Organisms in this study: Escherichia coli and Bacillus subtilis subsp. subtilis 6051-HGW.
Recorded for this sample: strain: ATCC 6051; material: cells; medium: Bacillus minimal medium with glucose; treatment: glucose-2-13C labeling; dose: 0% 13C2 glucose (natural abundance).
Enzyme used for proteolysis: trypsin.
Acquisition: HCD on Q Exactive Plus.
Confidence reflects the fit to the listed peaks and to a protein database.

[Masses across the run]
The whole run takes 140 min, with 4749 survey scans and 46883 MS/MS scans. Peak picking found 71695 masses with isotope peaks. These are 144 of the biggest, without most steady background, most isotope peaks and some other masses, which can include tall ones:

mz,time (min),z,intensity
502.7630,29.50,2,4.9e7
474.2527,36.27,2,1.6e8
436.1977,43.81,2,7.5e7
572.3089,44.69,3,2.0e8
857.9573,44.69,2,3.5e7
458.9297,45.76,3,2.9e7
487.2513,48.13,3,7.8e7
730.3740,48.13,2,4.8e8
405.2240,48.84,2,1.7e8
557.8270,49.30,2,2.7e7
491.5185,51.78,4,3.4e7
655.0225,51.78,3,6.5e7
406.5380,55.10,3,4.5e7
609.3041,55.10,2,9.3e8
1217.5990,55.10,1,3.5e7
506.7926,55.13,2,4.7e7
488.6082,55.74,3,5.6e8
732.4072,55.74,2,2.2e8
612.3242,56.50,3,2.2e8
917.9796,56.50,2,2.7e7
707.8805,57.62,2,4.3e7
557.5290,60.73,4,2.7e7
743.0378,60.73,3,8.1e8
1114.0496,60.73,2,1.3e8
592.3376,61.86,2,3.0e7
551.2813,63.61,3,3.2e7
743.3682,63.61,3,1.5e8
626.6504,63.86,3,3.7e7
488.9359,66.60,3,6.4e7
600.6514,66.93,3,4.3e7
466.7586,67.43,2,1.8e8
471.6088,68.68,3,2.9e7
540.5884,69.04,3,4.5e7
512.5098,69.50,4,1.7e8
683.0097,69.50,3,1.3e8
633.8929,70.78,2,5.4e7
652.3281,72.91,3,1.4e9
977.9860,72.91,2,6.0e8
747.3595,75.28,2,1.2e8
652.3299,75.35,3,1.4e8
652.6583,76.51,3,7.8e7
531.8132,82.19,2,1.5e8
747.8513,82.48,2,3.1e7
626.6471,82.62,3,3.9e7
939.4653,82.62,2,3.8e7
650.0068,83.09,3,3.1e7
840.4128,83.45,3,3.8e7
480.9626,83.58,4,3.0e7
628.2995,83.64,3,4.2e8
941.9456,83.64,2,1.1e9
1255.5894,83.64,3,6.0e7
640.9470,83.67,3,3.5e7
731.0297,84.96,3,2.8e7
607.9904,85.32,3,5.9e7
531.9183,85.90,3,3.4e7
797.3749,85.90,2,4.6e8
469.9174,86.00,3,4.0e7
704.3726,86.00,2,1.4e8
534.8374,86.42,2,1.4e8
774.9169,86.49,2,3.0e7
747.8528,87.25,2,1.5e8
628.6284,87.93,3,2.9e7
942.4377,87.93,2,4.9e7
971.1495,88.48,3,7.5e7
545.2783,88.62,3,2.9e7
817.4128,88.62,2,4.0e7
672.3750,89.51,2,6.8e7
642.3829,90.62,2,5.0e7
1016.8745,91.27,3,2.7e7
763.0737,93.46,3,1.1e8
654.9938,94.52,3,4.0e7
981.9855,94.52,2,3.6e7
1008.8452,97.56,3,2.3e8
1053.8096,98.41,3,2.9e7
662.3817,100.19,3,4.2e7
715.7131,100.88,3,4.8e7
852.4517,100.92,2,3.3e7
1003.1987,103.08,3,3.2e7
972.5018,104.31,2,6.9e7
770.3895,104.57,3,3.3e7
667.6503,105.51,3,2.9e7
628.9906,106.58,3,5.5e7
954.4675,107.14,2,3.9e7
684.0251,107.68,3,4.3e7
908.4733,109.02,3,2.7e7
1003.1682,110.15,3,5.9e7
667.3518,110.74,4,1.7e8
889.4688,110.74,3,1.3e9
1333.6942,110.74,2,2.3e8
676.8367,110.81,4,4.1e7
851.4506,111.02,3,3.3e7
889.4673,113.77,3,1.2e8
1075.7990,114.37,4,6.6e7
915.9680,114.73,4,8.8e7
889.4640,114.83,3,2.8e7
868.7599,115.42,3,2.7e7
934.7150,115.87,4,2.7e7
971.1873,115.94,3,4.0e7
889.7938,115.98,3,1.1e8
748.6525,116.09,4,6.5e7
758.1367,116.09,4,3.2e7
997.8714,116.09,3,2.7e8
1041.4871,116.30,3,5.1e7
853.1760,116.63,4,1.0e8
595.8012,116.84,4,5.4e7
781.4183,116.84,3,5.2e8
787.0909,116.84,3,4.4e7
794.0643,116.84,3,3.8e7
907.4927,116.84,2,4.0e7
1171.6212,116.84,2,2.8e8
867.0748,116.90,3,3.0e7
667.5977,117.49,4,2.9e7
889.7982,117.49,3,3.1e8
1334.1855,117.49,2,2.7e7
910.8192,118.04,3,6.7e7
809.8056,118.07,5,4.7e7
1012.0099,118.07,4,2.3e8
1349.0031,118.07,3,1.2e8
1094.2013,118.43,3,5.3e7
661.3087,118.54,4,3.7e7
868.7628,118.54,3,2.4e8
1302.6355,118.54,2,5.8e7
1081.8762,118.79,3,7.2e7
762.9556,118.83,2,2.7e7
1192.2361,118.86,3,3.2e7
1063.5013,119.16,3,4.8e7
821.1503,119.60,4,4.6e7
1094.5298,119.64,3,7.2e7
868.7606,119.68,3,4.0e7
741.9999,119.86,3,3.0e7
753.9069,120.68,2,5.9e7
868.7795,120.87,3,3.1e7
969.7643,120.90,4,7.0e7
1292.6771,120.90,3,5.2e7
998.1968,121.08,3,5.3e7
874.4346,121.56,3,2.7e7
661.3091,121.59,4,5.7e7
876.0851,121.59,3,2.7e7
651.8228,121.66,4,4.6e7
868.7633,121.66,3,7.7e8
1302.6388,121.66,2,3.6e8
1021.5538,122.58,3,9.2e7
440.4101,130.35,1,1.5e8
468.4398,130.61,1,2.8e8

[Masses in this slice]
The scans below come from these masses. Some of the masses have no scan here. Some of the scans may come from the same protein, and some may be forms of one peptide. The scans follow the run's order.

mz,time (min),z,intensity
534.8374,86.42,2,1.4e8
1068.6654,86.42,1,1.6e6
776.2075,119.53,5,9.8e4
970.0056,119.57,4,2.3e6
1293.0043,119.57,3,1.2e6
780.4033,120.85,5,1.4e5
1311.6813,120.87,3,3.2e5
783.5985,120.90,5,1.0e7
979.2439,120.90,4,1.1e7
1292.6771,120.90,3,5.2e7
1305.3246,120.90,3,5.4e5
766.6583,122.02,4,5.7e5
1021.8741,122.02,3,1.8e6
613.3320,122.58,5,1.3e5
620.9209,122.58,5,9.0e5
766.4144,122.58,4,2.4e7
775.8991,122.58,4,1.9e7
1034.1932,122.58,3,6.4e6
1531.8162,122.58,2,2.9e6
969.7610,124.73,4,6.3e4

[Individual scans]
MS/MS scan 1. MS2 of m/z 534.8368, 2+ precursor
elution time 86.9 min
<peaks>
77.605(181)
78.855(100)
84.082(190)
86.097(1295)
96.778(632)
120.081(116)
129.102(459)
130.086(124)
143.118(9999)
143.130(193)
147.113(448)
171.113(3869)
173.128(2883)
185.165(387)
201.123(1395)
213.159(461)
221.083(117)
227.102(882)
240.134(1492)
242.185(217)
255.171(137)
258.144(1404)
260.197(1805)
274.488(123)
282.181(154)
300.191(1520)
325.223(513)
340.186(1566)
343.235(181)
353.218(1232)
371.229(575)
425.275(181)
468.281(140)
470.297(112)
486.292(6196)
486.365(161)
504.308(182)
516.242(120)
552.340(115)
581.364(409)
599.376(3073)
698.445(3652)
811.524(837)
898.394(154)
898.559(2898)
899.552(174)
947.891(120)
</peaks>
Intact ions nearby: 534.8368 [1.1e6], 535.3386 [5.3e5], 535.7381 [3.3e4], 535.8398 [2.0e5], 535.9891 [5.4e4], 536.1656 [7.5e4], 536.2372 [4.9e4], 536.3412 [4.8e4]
Candidate: AVSLVLPELK
Conf.: 0.99
Source protein: Glyceraldehyde-3-phosphate dehydrogenase 1 (gapA, P09124)
Annotated peaks:
84.082  immonium K-NH3
86.097  immonium L/I
129.102  y1-H2O
130.086  y1-NH3
143.118  a2
147.113  y1
171.113  b2
173.128  int. SL-CO
185.165  int. LV-CO
201.123  int. SL
213.159  int. LV
227.102  int. PE
240.134  b3-H2O
242.185  y2-H2O
258.144  b3
260.197  y2
300.191  y5++
340.186  int. LPE
343.235  a4
353.218  b4-H2O
371.229  b4
468.281  y4-H2O
470.297  b5
486.292  y4
581.364  y5-H2O
599.376  y5
698.445  y6
811.524  y7
898.559  y8

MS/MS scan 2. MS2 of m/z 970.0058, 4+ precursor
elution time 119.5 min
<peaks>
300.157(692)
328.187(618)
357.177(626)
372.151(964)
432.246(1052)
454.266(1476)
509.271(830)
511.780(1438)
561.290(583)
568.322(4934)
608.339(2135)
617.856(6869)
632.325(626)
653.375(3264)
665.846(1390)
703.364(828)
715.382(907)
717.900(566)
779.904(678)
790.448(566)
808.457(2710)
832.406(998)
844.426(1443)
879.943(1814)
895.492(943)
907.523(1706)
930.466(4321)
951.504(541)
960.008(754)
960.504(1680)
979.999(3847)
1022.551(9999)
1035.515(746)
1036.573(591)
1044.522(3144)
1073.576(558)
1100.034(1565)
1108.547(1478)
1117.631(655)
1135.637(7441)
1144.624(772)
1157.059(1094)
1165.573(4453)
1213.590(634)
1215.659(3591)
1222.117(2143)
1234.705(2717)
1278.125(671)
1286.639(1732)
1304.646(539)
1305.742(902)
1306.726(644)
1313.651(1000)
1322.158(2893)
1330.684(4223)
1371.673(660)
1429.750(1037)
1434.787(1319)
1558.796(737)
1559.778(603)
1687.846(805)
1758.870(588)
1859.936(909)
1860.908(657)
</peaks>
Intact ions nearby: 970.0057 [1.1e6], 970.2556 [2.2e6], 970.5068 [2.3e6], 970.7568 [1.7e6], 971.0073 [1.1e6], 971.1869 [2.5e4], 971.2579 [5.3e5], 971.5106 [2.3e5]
Candidate: VPTPNVSLVDLVAELNQEVTAEEVN[Deamidated]AALKEAAEGDLK
Conf.: 0.90
Alternatives: PVTPNVSLVDLVAELNQEVTAEEVN[Deamidated]AALKEAAEGDLK, 0.10
Source protein: Glyceraldehyde-3-phosphate dehydrogenase 1 (gapA, P09124)
Annotated peaks, assuming the first:
300.157  int. VAE
328.187  int. LVD
357.177  int. ELN
372.151  int. NQE
432.246  y4
509.271  b5
561.290  y5
608.339  b6
632.325  y6
665.846  y13++
703.364  y7
715.382  y14++
779.904  y15++
790.448  b8-H2O
808.457  b8
832.406  y8
844.426  y16++
879.943  y17++
907.523  b9
930.466  y18++
960.504  y9
979.999  y19++
1022.551  b10
1035.515  y20-H2O++
1044.522  y20++
1073.576  y10
1100.034  y21-NH3++
1108.547  y21++
1117.631  b11-H2O
1135.637  b11
1144.624  y11
1157.059  y22-NH3++
1165.573  y22++
1213.590  y23-NH3++
1215.659  y12
1222.117  y23++
1234.705  b12
1278.125  y24-NH3++
1286.639  y24++
1305.742  b13
1313.651  y13-NH3
1322.158  y25++
1330.684  y13
1371.673  y26++
1429.750  y14
1434.787  b14
1558.796  y15
1687.846  y16
1758.870  y17
1859.936  y18

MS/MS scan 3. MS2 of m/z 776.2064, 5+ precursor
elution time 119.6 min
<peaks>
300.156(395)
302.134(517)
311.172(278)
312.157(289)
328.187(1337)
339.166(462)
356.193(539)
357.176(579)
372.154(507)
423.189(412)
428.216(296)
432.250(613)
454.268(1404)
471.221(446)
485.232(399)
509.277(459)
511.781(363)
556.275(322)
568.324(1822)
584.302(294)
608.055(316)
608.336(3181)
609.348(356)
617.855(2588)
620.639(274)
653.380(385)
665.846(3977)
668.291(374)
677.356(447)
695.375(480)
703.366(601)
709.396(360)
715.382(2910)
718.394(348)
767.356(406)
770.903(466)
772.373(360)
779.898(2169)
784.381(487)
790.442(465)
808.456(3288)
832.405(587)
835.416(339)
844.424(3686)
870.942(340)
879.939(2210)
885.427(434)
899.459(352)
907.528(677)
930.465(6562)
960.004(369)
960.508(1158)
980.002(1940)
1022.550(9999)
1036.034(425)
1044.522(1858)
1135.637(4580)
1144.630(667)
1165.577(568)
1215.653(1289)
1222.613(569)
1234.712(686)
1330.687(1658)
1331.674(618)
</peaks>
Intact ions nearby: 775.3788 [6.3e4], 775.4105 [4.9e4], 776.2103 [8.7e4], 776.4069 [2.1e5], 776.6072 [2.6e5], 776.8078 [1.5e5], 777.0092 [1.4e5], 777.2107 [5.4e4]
Same neutral mass as scan 2, in a different charge state and at about the same time. The peaks in common include scan 2's y14++, y15++, y16++, y17++, y18++, y19++, y20++ and y22++.
Candidate: VPTPNVSLVDLVAELNQEVTAEEVN[Deamidated]AALKEAAEGDLK
Conf.: 0.90
Alternatives: PVTPNVSLVDLVAELNQEVTAEEVN[Deamidated]AALKEAAEGDLK, 0.10
Source protein: Glyceraldehyde-3-phosphate dehydrogenase 1 (gapA, P09124)
Annotated peaks, assuming the first:
300.156  int. VAE
302.134  int. TAE
311.172  int. PNV
328.187  int. LVD
339.166  int. ELN-H2O
356.193  int. LNQ
357.176  int. ELN
372.154  int. NQE
428.216  int. AELN
432.250  y4
471.221  int. NQEV
509.277  b5
608.336  b6
620.639  y18+++
665.846  y13++
677.356  b7-H2O
695.375  b7
703.366  y7
715.382  y14++
770.903  y15-H2O++
779.898  y15++
790.442  b8-H2O
808.456  b8
832.405  y8
835.416  y16-H2O++
844.424  y16++
870.942  y17-H2O++
879.939  y17++
907.528  b9
930.465  y18++
960.508  y9
980.002  y19++
1022.550  b10
1044.522  y20++
1135.637  b11
1144.630  y11
1165.577  y22++
1215.653  y12
1234.712  b12
1330.687  y13

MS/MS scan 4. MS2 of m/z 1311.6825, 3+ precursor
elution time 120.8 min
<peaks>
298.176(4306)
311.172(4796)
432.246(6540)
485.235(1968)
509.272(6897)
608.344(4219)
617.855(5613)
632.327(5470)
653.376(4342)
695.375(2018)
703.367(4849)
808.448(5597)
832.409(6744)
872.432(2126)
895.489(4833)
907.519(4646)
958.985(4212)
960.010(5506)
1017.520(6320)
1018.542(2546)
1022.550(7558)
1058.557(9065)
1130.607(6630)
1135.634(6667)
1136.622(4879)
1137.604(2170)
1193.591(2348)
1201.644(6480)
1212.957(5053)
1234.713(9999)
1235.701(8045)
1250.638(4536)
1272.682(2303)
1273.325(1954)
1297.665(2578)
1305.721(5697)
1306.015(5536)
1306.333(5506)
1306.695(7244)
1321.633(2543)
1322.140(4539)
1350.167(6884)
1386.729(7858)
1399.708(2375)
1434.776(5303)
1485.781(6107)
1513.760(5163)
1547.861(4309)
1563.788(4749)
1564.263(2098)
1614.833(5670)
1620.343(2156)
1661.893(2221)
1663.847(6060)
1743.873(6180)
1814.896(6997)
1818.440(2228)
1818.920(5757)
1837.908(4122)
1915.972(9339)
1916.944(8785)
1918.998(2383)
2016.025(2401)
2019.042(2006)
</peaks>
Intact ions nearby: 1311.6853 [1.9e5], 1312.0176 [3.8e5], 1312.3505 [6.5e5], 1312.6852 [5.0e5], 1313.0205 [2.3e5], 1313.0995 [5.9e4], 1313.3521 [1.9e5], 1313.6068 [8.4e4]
Against scan 3, this peptide measures about 56.03 Da heavier. Recurring here: that scan's b8, b9, b10, b11, b12, y4, y7 and y8. Shifted by that mass, divided by the ion's charge: scan 3's y13 to 1386.729, y16++ to 872.432, y22++ to 1193.591.
Candidate: VPTPNVSLVDLVAELNQEVTAEEVNAALK[Carbamidomethyl]EAAEGDLK
Conf.: 0.80
Alternatives: PVTPNVSLVDLVAELNQEVTAEEVNAALK[Carbamidomethyl]EAAEGDLK, 0.10
Source protein: Glyceraldehyde-3-phosphate dehydrogenase 1 (gapA, P09124), if the peptide is right
Annotated peaks, assuming the first:
298.176  b3
311.172  int. PNV
432.246  y4
485.235  int. ELNQ
509.272  b5
608.344  b6
632.327  y6
695.375  b7
703.367  y7
808.448  b8
832.409  y8
872.432  y16++
907.519  b9
1017.520  y9
1022.550  b10
1130.607  y10
1135.634  b11
1193.591  y22++
1201.644  y11
1234.713  b12
1272.682  y12
1305.721  b13
1306.015  precursor-NH3+++
1350.167  y25++
1386.729  y13
1399.708  y26++
1434.776  b14
1485.781  y14
1513.760  y28++
1547.861  b15
1614.833  y15
1661.893  b16
1743.873  y16
1814.896  y17
1818.440  y34++
1915.972  y18
1918.998  b18

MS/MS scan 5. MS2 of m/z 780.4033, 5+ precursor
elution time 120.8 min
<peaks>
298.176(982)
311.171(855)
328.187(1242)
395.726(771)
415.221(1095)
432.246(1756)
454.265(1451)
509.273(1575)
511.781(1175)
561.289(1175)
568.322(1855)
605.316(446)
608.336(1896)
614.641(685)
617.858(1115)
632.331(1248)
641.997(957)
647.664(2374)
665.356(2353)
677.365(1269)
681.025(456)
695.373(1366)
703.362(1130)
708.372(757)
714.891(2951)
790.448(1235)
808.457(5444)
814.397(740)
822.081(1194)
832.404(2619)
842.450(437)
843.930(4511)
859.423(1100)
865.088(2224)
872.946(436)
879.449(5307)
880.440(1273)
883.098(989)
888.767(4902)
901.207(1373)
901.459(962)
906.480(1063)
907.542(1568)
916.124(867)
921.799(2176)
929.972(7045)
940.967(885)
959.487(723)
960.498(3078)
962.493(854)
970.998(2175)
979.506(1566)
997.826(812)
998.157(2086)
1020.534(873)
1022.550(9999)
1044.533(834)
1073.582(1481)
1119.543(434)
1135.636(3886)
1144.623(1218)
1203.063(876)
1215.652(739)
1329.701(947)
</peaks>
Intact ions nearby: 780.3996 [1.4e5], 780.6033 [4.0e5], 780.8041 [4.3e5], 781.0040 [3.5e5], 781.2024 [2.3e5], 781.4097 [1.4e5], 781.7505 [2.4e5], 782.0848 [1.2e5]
Relative to scan 3, the neutral mass is about 20.98 Da heavier. Recurring here: that scan's b10, b11, y4, y7, y8, y9, y11 and y12.
Candidate: VPTPNVSLVDLVAELNQEVTAEEVNAALKEAAEGDLK and a sodium ion in place of a proton (+21.982 Da), position not fixed by the fragments
Conf.: 0.90
Source protein: Glyceraldehyde-3-phosphate dehydrogenase 1 (gapA, P09124)
Annotated peaks:
298.176  b3
311.171  int. PNV
328.187  int. LVD
415.221  y4-NH3
432.246  y4
509.273  b5
561.289  y5
608.336  b6
632.331  y6
665.356  y13++
677.365  b7-H2O
695.373  b7
703.362  y7
714.891  y14++
790.448  b8-H2O
808.457  b8
814.397  y8-H2O
822.081  y23+++
832.404  y8
843.930  y16++
865.088  y24+++
879.449  y17++
888.767  y25+++
921.799  y26+++
929.972  y18++
959.487  y27+++
960.498  y9
970.998  y19-NH3++
979.506  y19++
997.826  y28+++
998.157  y28+++ iso1
1022.550  b10
1073.582  y10
1135.636  b11
1144.623  y11
1215.652  y12
1329.701  y13

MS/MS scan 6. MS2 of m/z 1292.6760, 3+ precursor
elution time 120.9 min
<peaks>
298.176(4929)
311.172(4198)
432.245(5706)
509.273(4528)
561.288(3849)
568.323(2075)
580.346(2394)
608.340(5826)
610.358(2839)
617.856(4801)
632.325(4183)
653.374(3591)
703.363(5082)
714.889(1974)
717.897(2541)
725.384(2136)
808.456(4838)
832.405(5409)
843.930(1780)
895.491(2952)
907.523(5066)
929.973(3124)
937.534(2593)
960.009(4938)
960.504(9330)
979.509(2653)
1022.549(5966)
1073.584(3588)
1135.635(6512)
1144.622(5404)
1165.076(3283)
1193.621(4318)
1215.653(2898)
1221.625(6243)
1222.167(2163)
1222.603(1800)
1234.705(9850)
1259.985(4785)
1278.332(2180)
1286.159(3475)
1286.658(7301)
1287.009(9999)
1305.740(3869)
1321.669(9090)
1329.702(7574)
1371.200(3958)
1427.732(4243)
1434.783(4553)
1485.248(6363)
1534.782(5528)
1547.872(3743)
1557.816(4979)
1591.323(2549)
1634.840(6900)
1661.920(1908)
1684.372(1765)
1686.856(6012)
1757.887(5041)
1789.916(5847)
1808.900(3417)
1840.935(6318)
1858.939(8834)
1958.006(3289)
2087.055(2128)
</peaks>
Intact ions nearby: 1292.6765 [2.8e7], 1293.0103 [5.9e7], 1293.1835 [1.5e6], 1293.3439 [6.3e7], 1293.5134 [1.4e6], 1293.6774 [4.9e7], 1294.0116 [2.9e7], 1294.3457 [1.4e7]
Relative to scan 2, the neutral mass is about 0.99 Da lighter. The peaks in common include scan 2's y5, y6, y7, y8, y9, y10, y11 and y12. Moved by the same mass, divided by the ion's charge: scan 2's y13 to 1329.702, y14++ to 714.889, y15 to 1557.816, y16 to 1686.856, y16++ to 843.930.
Candidate: VPTPNVSLVDLVAELNQEVTAEEVNAALKEAAEGDLK
Conf.: 0.65
Alternatives: PVTPNVSLVDLVAELNQEVTAEEVNAALKEAAEGDLK, 0.30
Source protein: Glyceraldehyde-3-phosphate dehydrogenase 1 (gapA, P09124), if the peptide is right
Annotated peaks, assuming the first:
298.176  b3
311.172  int. PNV
432.245  y4
509.273  b5
561.288  y5
580.346  a6
608.340  b6
610.358  int. PNVSLV
632.325  y6
703.363  y7
714.889  y14++
808.456  b8
832.405  y8
843.930  y16++
907.523  b9
929.973  y18++
960.504  y9
979.509  y19++
1022.549  b10
1073.584  y10
1135.635  b11
1144.622  y11
1165.076  y22++
1193.621  y34+++
1215.653  y12
1221.625  y23++
1234.705  b12
1286.159  y24++
1286.658  precursor-H2O+++
1287.009  precursor-NH3+++
1305.740  b13
1321.669  y25++
1329.702  y13
1371.200  y26++
1427.732  y27++
1434.783  b14
1485.248  y28++
1534.782  y29++
1547.872  b15
1557.816  y15
1591.323  y30++
1634.840  y31++
1661.920  b16
1684.372  y32++
1686.856  y16
1757.887  y17
1789.916  y34++
1808.900  b35++
1840.935  y18-H2O
1858.939  y18
1958.006  y19
2087.055  y20

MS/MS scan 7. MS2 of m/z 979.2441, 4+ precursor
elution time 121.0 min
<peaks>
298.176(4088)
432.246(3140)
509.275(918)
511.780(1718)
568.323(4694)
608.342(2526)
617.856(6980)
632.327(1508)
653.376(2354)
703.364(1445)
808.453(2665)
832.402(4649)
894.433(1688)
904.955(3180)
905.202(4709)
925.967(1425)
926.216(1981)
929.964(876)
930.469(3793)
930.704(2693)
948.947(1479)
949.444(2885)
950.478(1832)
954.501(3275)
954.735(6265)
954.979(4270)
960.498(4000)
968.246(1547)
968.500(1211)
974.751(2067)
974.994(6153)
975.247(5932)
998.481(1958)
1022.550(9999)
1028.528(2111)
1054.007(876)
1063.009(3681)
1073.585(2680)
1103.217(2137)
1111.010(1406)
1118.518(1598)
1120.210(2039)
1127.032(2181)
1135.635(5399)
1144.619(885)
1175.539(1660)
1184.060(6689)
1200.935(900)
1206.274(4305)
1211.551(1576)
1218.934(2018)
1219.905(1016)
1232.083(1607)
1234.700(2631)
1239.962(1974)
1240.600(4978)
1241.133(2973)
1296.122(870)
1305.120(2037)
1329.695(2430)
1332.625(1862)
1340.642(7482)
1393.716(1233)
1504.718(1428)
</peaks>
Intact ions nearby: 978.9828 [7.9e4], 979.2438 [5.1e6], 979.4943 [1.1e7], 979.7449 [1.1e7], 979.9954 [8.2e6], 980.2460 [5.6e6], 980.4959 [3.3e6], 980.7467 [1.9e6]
Against scan 5, this peptide measures about 15.97 Da heavier. Recurring here: scan 5's y6, y7, y8, y9, y10, y11, y13 and y18++.
Candidate: VPTPNVSLVDLVAELNQEVTAEEVNAALKEAAEGDLK with a calcium ion in place of two protons (+37.947 Da); the site is not settled
Conf.: 0.90
Source protein: Glyceraldehyde-3-phosphate dehydrogenase 1 (gapA, P09124)
Annotated peaks:
298.176  b3
432.246  y4
509.275  b5
608.342  b6
632.327  y6
703.364  y7
808.453  b8
832.402  y8
904.955  y34++++
905.202  y34++++ iso1
929.964  y18++
960.498  y9
974.751  precursor-H2O++++
974.994  precursor-NH3++++
975.247  precursor-NH3++++ iso1
1022.550  b10
1054.007  y20-H2O++
1063.009  y20++
1073.585  y10
1118.518  y21-NH3++
1127.032  y21++
1135.635  b11
1144.619  y11
1175.539  y22-NH3++
1184.060  y22++
1206.274  y34+++
1232.083  y23-NH3++
1234.700  b12
1239.962  y35+++
1240.600  y23++
1296.122  y24-H2O++
1305.120  y24++
1329.695  y13
1340.642  y25++

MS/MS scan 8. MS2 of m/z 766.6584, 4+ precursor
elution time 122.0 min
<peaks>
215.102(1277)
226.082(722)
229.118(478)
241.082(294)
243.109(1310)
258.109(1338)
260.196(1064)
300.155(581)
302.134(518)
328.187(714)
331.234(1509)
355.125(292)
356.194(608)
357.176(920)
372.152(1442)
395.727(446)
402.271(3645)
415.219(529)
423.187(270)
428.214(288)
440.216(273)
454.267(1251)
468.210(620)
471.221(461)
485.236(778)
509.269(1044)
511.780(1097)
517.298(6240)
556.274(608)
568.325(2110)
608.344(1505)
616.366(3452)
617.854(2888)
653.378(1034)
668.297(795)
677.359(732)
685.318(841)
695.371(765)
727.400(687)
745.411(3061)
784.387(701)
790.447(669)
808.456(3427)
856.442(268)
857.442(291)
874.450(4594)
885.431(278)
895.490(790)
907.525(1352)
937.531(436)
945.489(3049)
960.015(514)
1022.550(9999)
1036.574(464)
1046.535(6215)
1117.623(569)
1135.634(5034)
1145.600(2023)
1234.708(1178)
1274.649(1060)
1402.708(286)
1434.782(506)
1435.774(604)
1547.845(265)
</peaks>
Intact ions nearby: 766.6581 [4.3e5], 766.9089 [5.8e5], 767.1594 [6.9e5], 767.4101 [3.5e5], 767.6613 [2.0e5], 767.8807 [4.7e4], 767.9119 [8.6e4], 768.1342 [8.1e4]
Compared with scan 2, the neutral mass is about 813.39 Da lighter. Shared peaks include that scan's b5, b6, b8, b9, b10, b11, b12 and b14. Moved by the same mass: scan 2's y11 to 331.234 (y3 here), y12 to 402.271 (y4 here), y13 to 517.298 (y5 here), y14 to 616.366 (y6 here), y15 to 745.411 (y7 here).
Candidate: VPTPNVSLVDLVAELNQEVTAEEVN[Deamidated]AALK
Conf.: 0.98
Source protein: Glyceraldehyde-3-phosphate dehydrogenase 1 (gapA, P09124)
Annotated peaks:
215.102  int. VD
229.118  int. DL
243.109  int. NQ
258.109  int. QE
260.196  y2
300.155  int. VAE
302.134  int. TAE
328.187  int. LVD
331.234  y3
356.194  int. LNQ
357.176  int. ELN
372.152  int. NQE
402.271  y4
415.219  int. SLVD
428.214  int. AELN
471.221  int. NQEV
485.236  int. ELNQ
509.269  b5
517.298  y5
608.344  b6
616.366  y6
677.359  b7-H2O
695.371  b7
727.400  y7-H2O
745.411  y7
790.447  b8-H2O
808.456  b8
856.442  y8-H2O
857.442  y8-H2O iso1
874.450  y8
907.525  b9
945.489  y9
1022.550  b10
1046.535  y10
1117.623  b11-H2O
1135.634  b11
1145.600  y11
1234.708  b12
1274.649  y12
1402.708  y13
1434.782  b14
1435.774  b14 iso1

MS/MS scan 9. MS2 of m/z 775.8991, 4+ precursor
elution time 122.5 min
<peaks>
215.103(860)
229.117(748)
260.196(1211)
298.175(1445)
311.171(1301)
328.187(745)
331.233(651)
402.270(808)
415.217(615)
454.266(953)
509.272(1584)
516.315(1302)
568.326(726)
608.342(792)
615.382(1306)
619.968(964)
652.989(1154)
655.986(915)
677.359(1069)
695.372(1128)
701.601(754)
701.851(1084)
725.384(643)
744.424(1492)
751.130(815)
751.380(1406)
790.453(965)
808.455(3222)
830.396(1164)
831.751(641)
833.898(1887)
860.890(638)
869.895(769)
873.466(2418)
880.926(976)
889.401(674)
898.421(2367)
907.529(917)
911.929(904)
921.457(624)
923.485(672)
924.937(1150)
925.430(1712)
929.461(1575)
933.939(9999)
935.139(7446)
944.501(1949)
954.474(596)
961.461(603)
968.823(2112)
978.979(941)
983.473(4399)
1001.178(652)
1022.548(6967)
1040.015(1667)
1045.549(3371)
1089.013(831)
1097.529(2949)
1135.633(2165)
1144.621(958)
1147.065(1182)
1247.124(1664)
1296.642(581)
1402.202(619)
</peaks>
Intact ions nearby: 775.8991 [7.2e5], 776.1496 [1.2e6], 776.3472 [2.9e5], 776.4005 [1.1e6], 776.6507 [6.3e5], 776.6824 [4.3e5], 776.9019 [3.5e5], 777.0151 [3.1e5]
Against scan 7, this peptide measures about 813.38 Da lighter. Recurring here: that scan's b3, b5, b6, b8, b10 and b11. Moved by the same mass, divided by the ion's charge: scan 7's y11 to 331.233 (y3 here), y13 to 516.315 (y5 here), y24++ to 898.421 (y16++ here), y25++ to 933.939 (y17++ here), y34++++ to 701.601 (y26++++ here).
Candidate: VPTPNVSLVDLVAELNQEVTAEEVNAALK with a calcium ion in place of two protons (+37.947 Da) (unlocalised)
Conf.: 0.90
Source protein: Glyceraldehyde-3-phosphate dehydrogenase 1 (gapA, P09124)
Annotated peaks:
215.103  int. VD
229.117  int. DL
260.196  y2
298.175  b3
311.171  int. PNV
328.187  int. LVD
331.233  y3
402.270  y4
415.217  int. SLVD
509.272  b5
516.315  y5
608.342  b6
615.382  y6
677.359  b7-H2O
695.372  b7
701.601  y26++++
701.851  y26++++ iso1
744.424  y7
751.130  y28++++
751.380  y28++++ iso1
808.455  b8
873.466  y8
898.421  y16++
907.529  b9
924.937  y17-H2O++
925.430  y17-NH3++
933.939  y17++
944.501  y9
983.473  y18++
1022.548  b10
1040.015  y19++
1045.549  y10
1089.013  y20-NH3++
1097.529  y20++
1135.633  b11
1144.621  y11
1147.065  y21++
1247.124  y23++
1402.202  y26++

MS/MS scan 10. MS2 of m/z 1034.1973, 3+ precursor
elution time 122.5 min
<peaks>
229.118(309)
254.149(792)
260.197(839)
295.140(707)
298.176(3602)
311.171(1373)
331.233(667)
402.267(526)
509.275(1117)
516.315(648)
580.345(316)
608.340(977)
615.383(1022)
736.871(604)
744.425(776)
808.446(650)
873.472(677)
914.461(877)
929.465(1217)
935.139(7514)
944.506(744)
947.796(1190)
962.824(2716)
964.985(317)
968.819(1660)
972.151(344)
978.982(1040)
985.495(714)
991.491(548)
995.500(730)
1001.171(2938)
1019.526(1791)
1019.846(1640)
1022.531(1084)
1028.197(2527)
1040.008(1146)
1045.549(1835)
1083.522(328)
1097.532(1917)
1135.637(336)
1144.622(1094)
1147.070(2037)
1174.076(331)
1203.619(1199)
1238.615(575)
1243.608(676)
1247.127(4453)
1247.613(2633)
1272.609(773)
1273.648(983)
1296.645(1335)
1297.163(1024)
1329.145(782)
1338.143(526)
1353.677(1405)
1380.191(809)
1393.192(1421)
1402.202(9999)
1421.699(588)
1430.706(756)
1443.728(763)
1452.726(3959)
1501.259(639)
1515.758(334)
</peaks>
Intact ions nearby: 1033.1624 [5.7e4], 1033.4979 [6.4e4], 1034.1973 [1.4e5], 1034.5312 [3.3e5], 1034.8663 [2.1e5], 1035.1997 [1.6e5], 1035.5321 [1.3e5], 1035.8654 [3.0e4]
Same neutral mass as scan 9, in a different charge state and at about the same time. A modification may sit on another residue here, which would move the fragments between the two sites. Shared peaks include that scan's y9, y10, y11, y19++, y20++, y21++, y23++ and y26++.
Candidate: VPTPNVSLVDLVAELNQEVTAEEVNAALK + a potassium ion in place of a proton (+37.956 Da) (site open)
Conf.: 0.90
Source protein: Glyceraldehyde-3-phosphate dehydrogenase 1 (gapA, P09124)
Annotated peaks:
229.118  int. DL
260.197  y2
298.176  b3
311.171  int. PNV
331.233  y3
402.267  y4
509.275  b5
516.315  y5
580.345  a6
608.340  b6
615.383  y6
744.425  y7
808.446  b8
873.472  y8
935.139  y26+++
944.506  y9
968.819  y27+++
1001.171  y28+++
1028.197  precursor-H2O+++
1040.008  y19++
1045.549  y10
1097.532  y20++
1135.637  b11
1144.622  y11
1147.070  y21++
1203.619  y22++
1238.615  y23-NH3++
1247.127  y23++
1273.648  y12
1296.645  y24++
1353.677  y25++
1393.192  y26-H2O++
1402.202  y26++
1443.728  y27-H2O++
1452.726  y27++
1501.259  y28++
1515.758  y14

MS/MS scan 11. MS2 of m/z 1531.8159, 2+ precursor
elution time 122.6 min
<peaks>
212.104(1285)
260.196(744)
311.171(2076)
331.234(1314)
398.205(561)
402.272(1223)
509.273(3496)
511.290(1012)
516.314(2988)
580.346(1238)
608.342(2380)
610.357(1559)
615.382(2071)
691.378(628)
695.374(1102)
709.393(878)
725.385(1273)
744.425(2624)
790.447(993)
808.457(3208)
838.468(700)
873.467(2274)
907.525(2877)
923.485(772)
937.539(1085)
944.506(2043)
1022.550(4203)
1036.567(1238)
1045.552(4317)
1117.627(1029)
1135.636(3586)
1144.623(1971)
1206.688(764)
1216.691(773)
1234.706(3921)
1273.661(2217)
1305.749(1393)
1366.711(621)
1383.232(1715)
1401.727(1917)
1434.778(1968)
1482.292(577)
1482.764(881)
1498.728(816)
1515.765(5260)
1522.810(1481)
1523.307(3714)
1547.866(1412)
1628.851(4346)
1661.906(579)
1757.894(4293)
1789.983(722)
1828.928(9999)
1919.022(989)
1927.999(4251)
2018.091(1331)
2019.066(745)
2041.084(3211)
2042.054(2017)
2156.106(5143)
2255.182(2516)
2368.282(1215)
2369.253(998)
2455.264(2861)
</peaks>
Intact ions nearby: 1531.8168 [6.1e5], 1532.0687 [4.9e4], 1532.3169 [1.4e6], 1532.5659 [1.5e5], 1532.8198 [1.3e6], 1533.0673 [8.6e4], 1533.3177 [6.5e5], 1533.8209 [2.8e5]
Relative to scan 8, this peptide measures about 0.99 Da lighter. Shared peaks include scan 8's b9, b10, b11, b12, b14, y2, y3 and y4. Moved by the same mass: scan 8's y5 to 516.314, y6 to 615.382, y7 to 744.425, y8 to 873.467, y9 to 944.506.
Candidate: VPTPNVSLVDLVAELNQEVTAEEVNAALK
Conf.: 0.99
Source protein: Glyceraldehyde-3-phosphate dehydrogenase 1 (gapA, P09124)
Annotated peaks:
212.104  int. PN
260.196  y2
311.171  int. PNV
331.234  y3
398.205  int. PNVS
402.272  y4
509.273  b5
511.290  int. PNVSL
516.314  y5
580.346  a6
608.342  b6
610.357  int. PNVSLV
615.382  y6
695.374  b7
744.425  y7
790.447  b8-H2O
808.457  b8
873.467  y8
907.525  b9
944.506  y9
1022.550  b10
1045.552  y10
1117.627  b11-H2O
1135.636  b11
1144.623  y11
1216.691  b12-H2O
1234.706  b12
1273.661  y12
1305.749  b13
1383.232  y26++
1401.727  y13
1434.778  b14
1482.292  y28++
1498.728  y14-NH3
1515.765  y14
1522.810  precursor-H2O++
1523.307  precursor-NH3++
1547.866  b15
1628.851  y15
1661.906  b16
1757.894  y16
1789.983  b17
1828.928  y17
1919.022  b18
1927.999  y18
2018.091  b19
2041.084  y19
2156.106  y20
2255.182  y21
2368.282  y22

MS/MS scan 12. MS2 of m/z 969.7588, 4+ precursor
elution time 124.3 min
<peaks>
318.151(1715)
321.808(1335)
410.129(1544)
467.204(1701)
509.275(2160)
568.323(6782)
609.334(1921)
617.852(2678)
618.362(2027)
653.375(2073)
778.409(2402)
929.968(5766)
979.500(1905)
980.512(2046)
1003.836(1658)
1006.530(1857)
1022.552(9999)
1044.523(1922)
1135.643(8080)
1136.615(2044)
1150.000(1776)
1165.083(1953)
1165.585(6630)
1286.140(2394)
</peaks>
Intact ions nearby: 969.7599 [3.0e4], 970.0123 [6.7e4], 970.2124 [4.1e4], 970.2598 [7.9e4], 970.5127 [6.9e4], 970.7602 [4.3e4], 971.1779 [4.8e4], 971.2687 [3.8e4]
Against scan 2, this peptide measures about 0.99 Da lighter. Shared peaks include scan 2's b5, b10 and b11. Shifted by that mass, divided by the ion's charge: that scan's y18++ to 929.968, y19++ to 979.500, y22++ to 1165.083, y24++ to 1286.140.
Candidate: VPTPNVSLVDLVAELNQEVTAEEVNAALKEAAEGDLK
Conf.: 0.60
Source protein: Glyceraldehyde-3-phosphate dehydrogenase 1 (gapA, P09124), if the peptide is right
Annotated peaks:
509.275  b5
929.968  y18++
979.500  y19++
1022.552  b10
1135.643  b11
1165.083  y22++
1286.140  y24++

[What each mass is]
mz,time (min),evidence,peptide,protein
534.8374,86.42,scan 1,AVSLVLPELK,gapA
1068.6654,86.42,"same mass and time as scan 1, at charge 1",AVSLVLPELK,gapA
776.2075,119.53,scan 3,VPTPNVSLVDLVAELNQEVTAEEVN[Deamidated]AALKEAAEGDLK,gapA
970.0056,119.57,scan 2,VPTPNVSLVDLVAELNQEVTAEEVN[Deamidated]AALKEAAEGDLK,gapA
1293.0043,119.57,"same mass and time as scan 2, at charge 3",VPTPNVSLVDLVAELNQEVTAEEVN[Deamidated]AALKEAAEGDLK,gapA
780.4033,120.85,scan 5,VPTPNVSLVDLVAELNQEVTAEEVNAALKEAAEGDLK + a sodium ion in place of a proton (+21.982 Da) (site open),gapA
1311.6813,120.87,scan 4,VPTPNVSLVDLVAELNQEVTAEEVNAALK[Carbamidomethyl]EAAEGDLK (uncertain),"gapA, if the peptide is right"
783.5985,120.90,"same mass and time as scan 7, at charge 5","VPTPNVSLVDLVAELNQEVTAEEVNAALKEAAEGDLK plus a calcium ion in place of two protons (+37.947 Da), site not determined",gapA
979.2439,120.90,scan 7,"VPTPNVSLVDLVAELNQEVTAEEVNAALKEAAEGDLK and a calcium ion in place of two protons (+37.947 Da), position not fixed by the fragments",gapA
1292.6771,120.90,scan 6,VPTPNVSLVDLVAELNQEVTAEEVNAALKEAAEGDLK (uncertain),"gapA, if the peptide is right"
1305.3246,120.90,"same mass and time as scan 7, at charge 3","VPTPNVSLVDLVAELNQEVTAEEVNAALKEAAEGDLK and a calcium ion in place of two protons (+37.947 Da), position not fixed by the fragments",gapA
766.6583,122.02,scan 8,VPTPNVSLVDLVAELNQEVTAEEVN[Deamidated]AALK,gapA
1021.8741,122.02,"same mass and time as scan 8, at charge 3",VPTPNVSLVDLVAELNQEVTAEEVN[Deamidated]AALK,gapA
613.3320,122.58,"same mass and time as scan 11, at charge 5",VPTPNVSLVDLVAELNQEVTAEEVNAALK,gapA
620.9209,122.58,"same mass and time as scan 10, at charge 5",VPTPNVSLVDLVAELNQEVTAEEVNAALK with a potassium ion in place of a proton (+37.956 Da) (unlocalised),gapA
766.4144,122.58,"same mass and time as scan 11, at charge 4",VPTPNVSLVDLVAELNQEVTAEEVNAALK,gapA
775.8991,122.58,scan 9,VPTPNVSLVDLVAELNQEVTAEEVNAALK with a calcium ion in place of two protons (+37.947 Da) (unlocalised),gapA
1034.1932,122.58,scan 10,VPTPNVSLVDLVAELNQEVTAEEVNAALK + a potassium ion in place of a proton (+37.956 Da) (site open),gapA
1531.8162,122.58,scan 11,VPTPNVSLVDLVAELNQEVTAEEVNAALK,gapA
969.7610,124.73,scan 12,VPTPNVSLVDLVAELNQEVTAEEVNAALKEAAEGDLK (uncertain),"gapA, if the peptide is right"

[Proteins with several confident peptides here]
- Scans 1, 2, 3, 5, 7, 8, 9, 10 and 11: 3 peptides of Glyceraldehyde-3-phosphate dehydrogenase 1 (gapA, P09124). These scans cover residues 215-224 and 234-270 of its 335 residues. Scans 4, 6 and 12 may belong here too.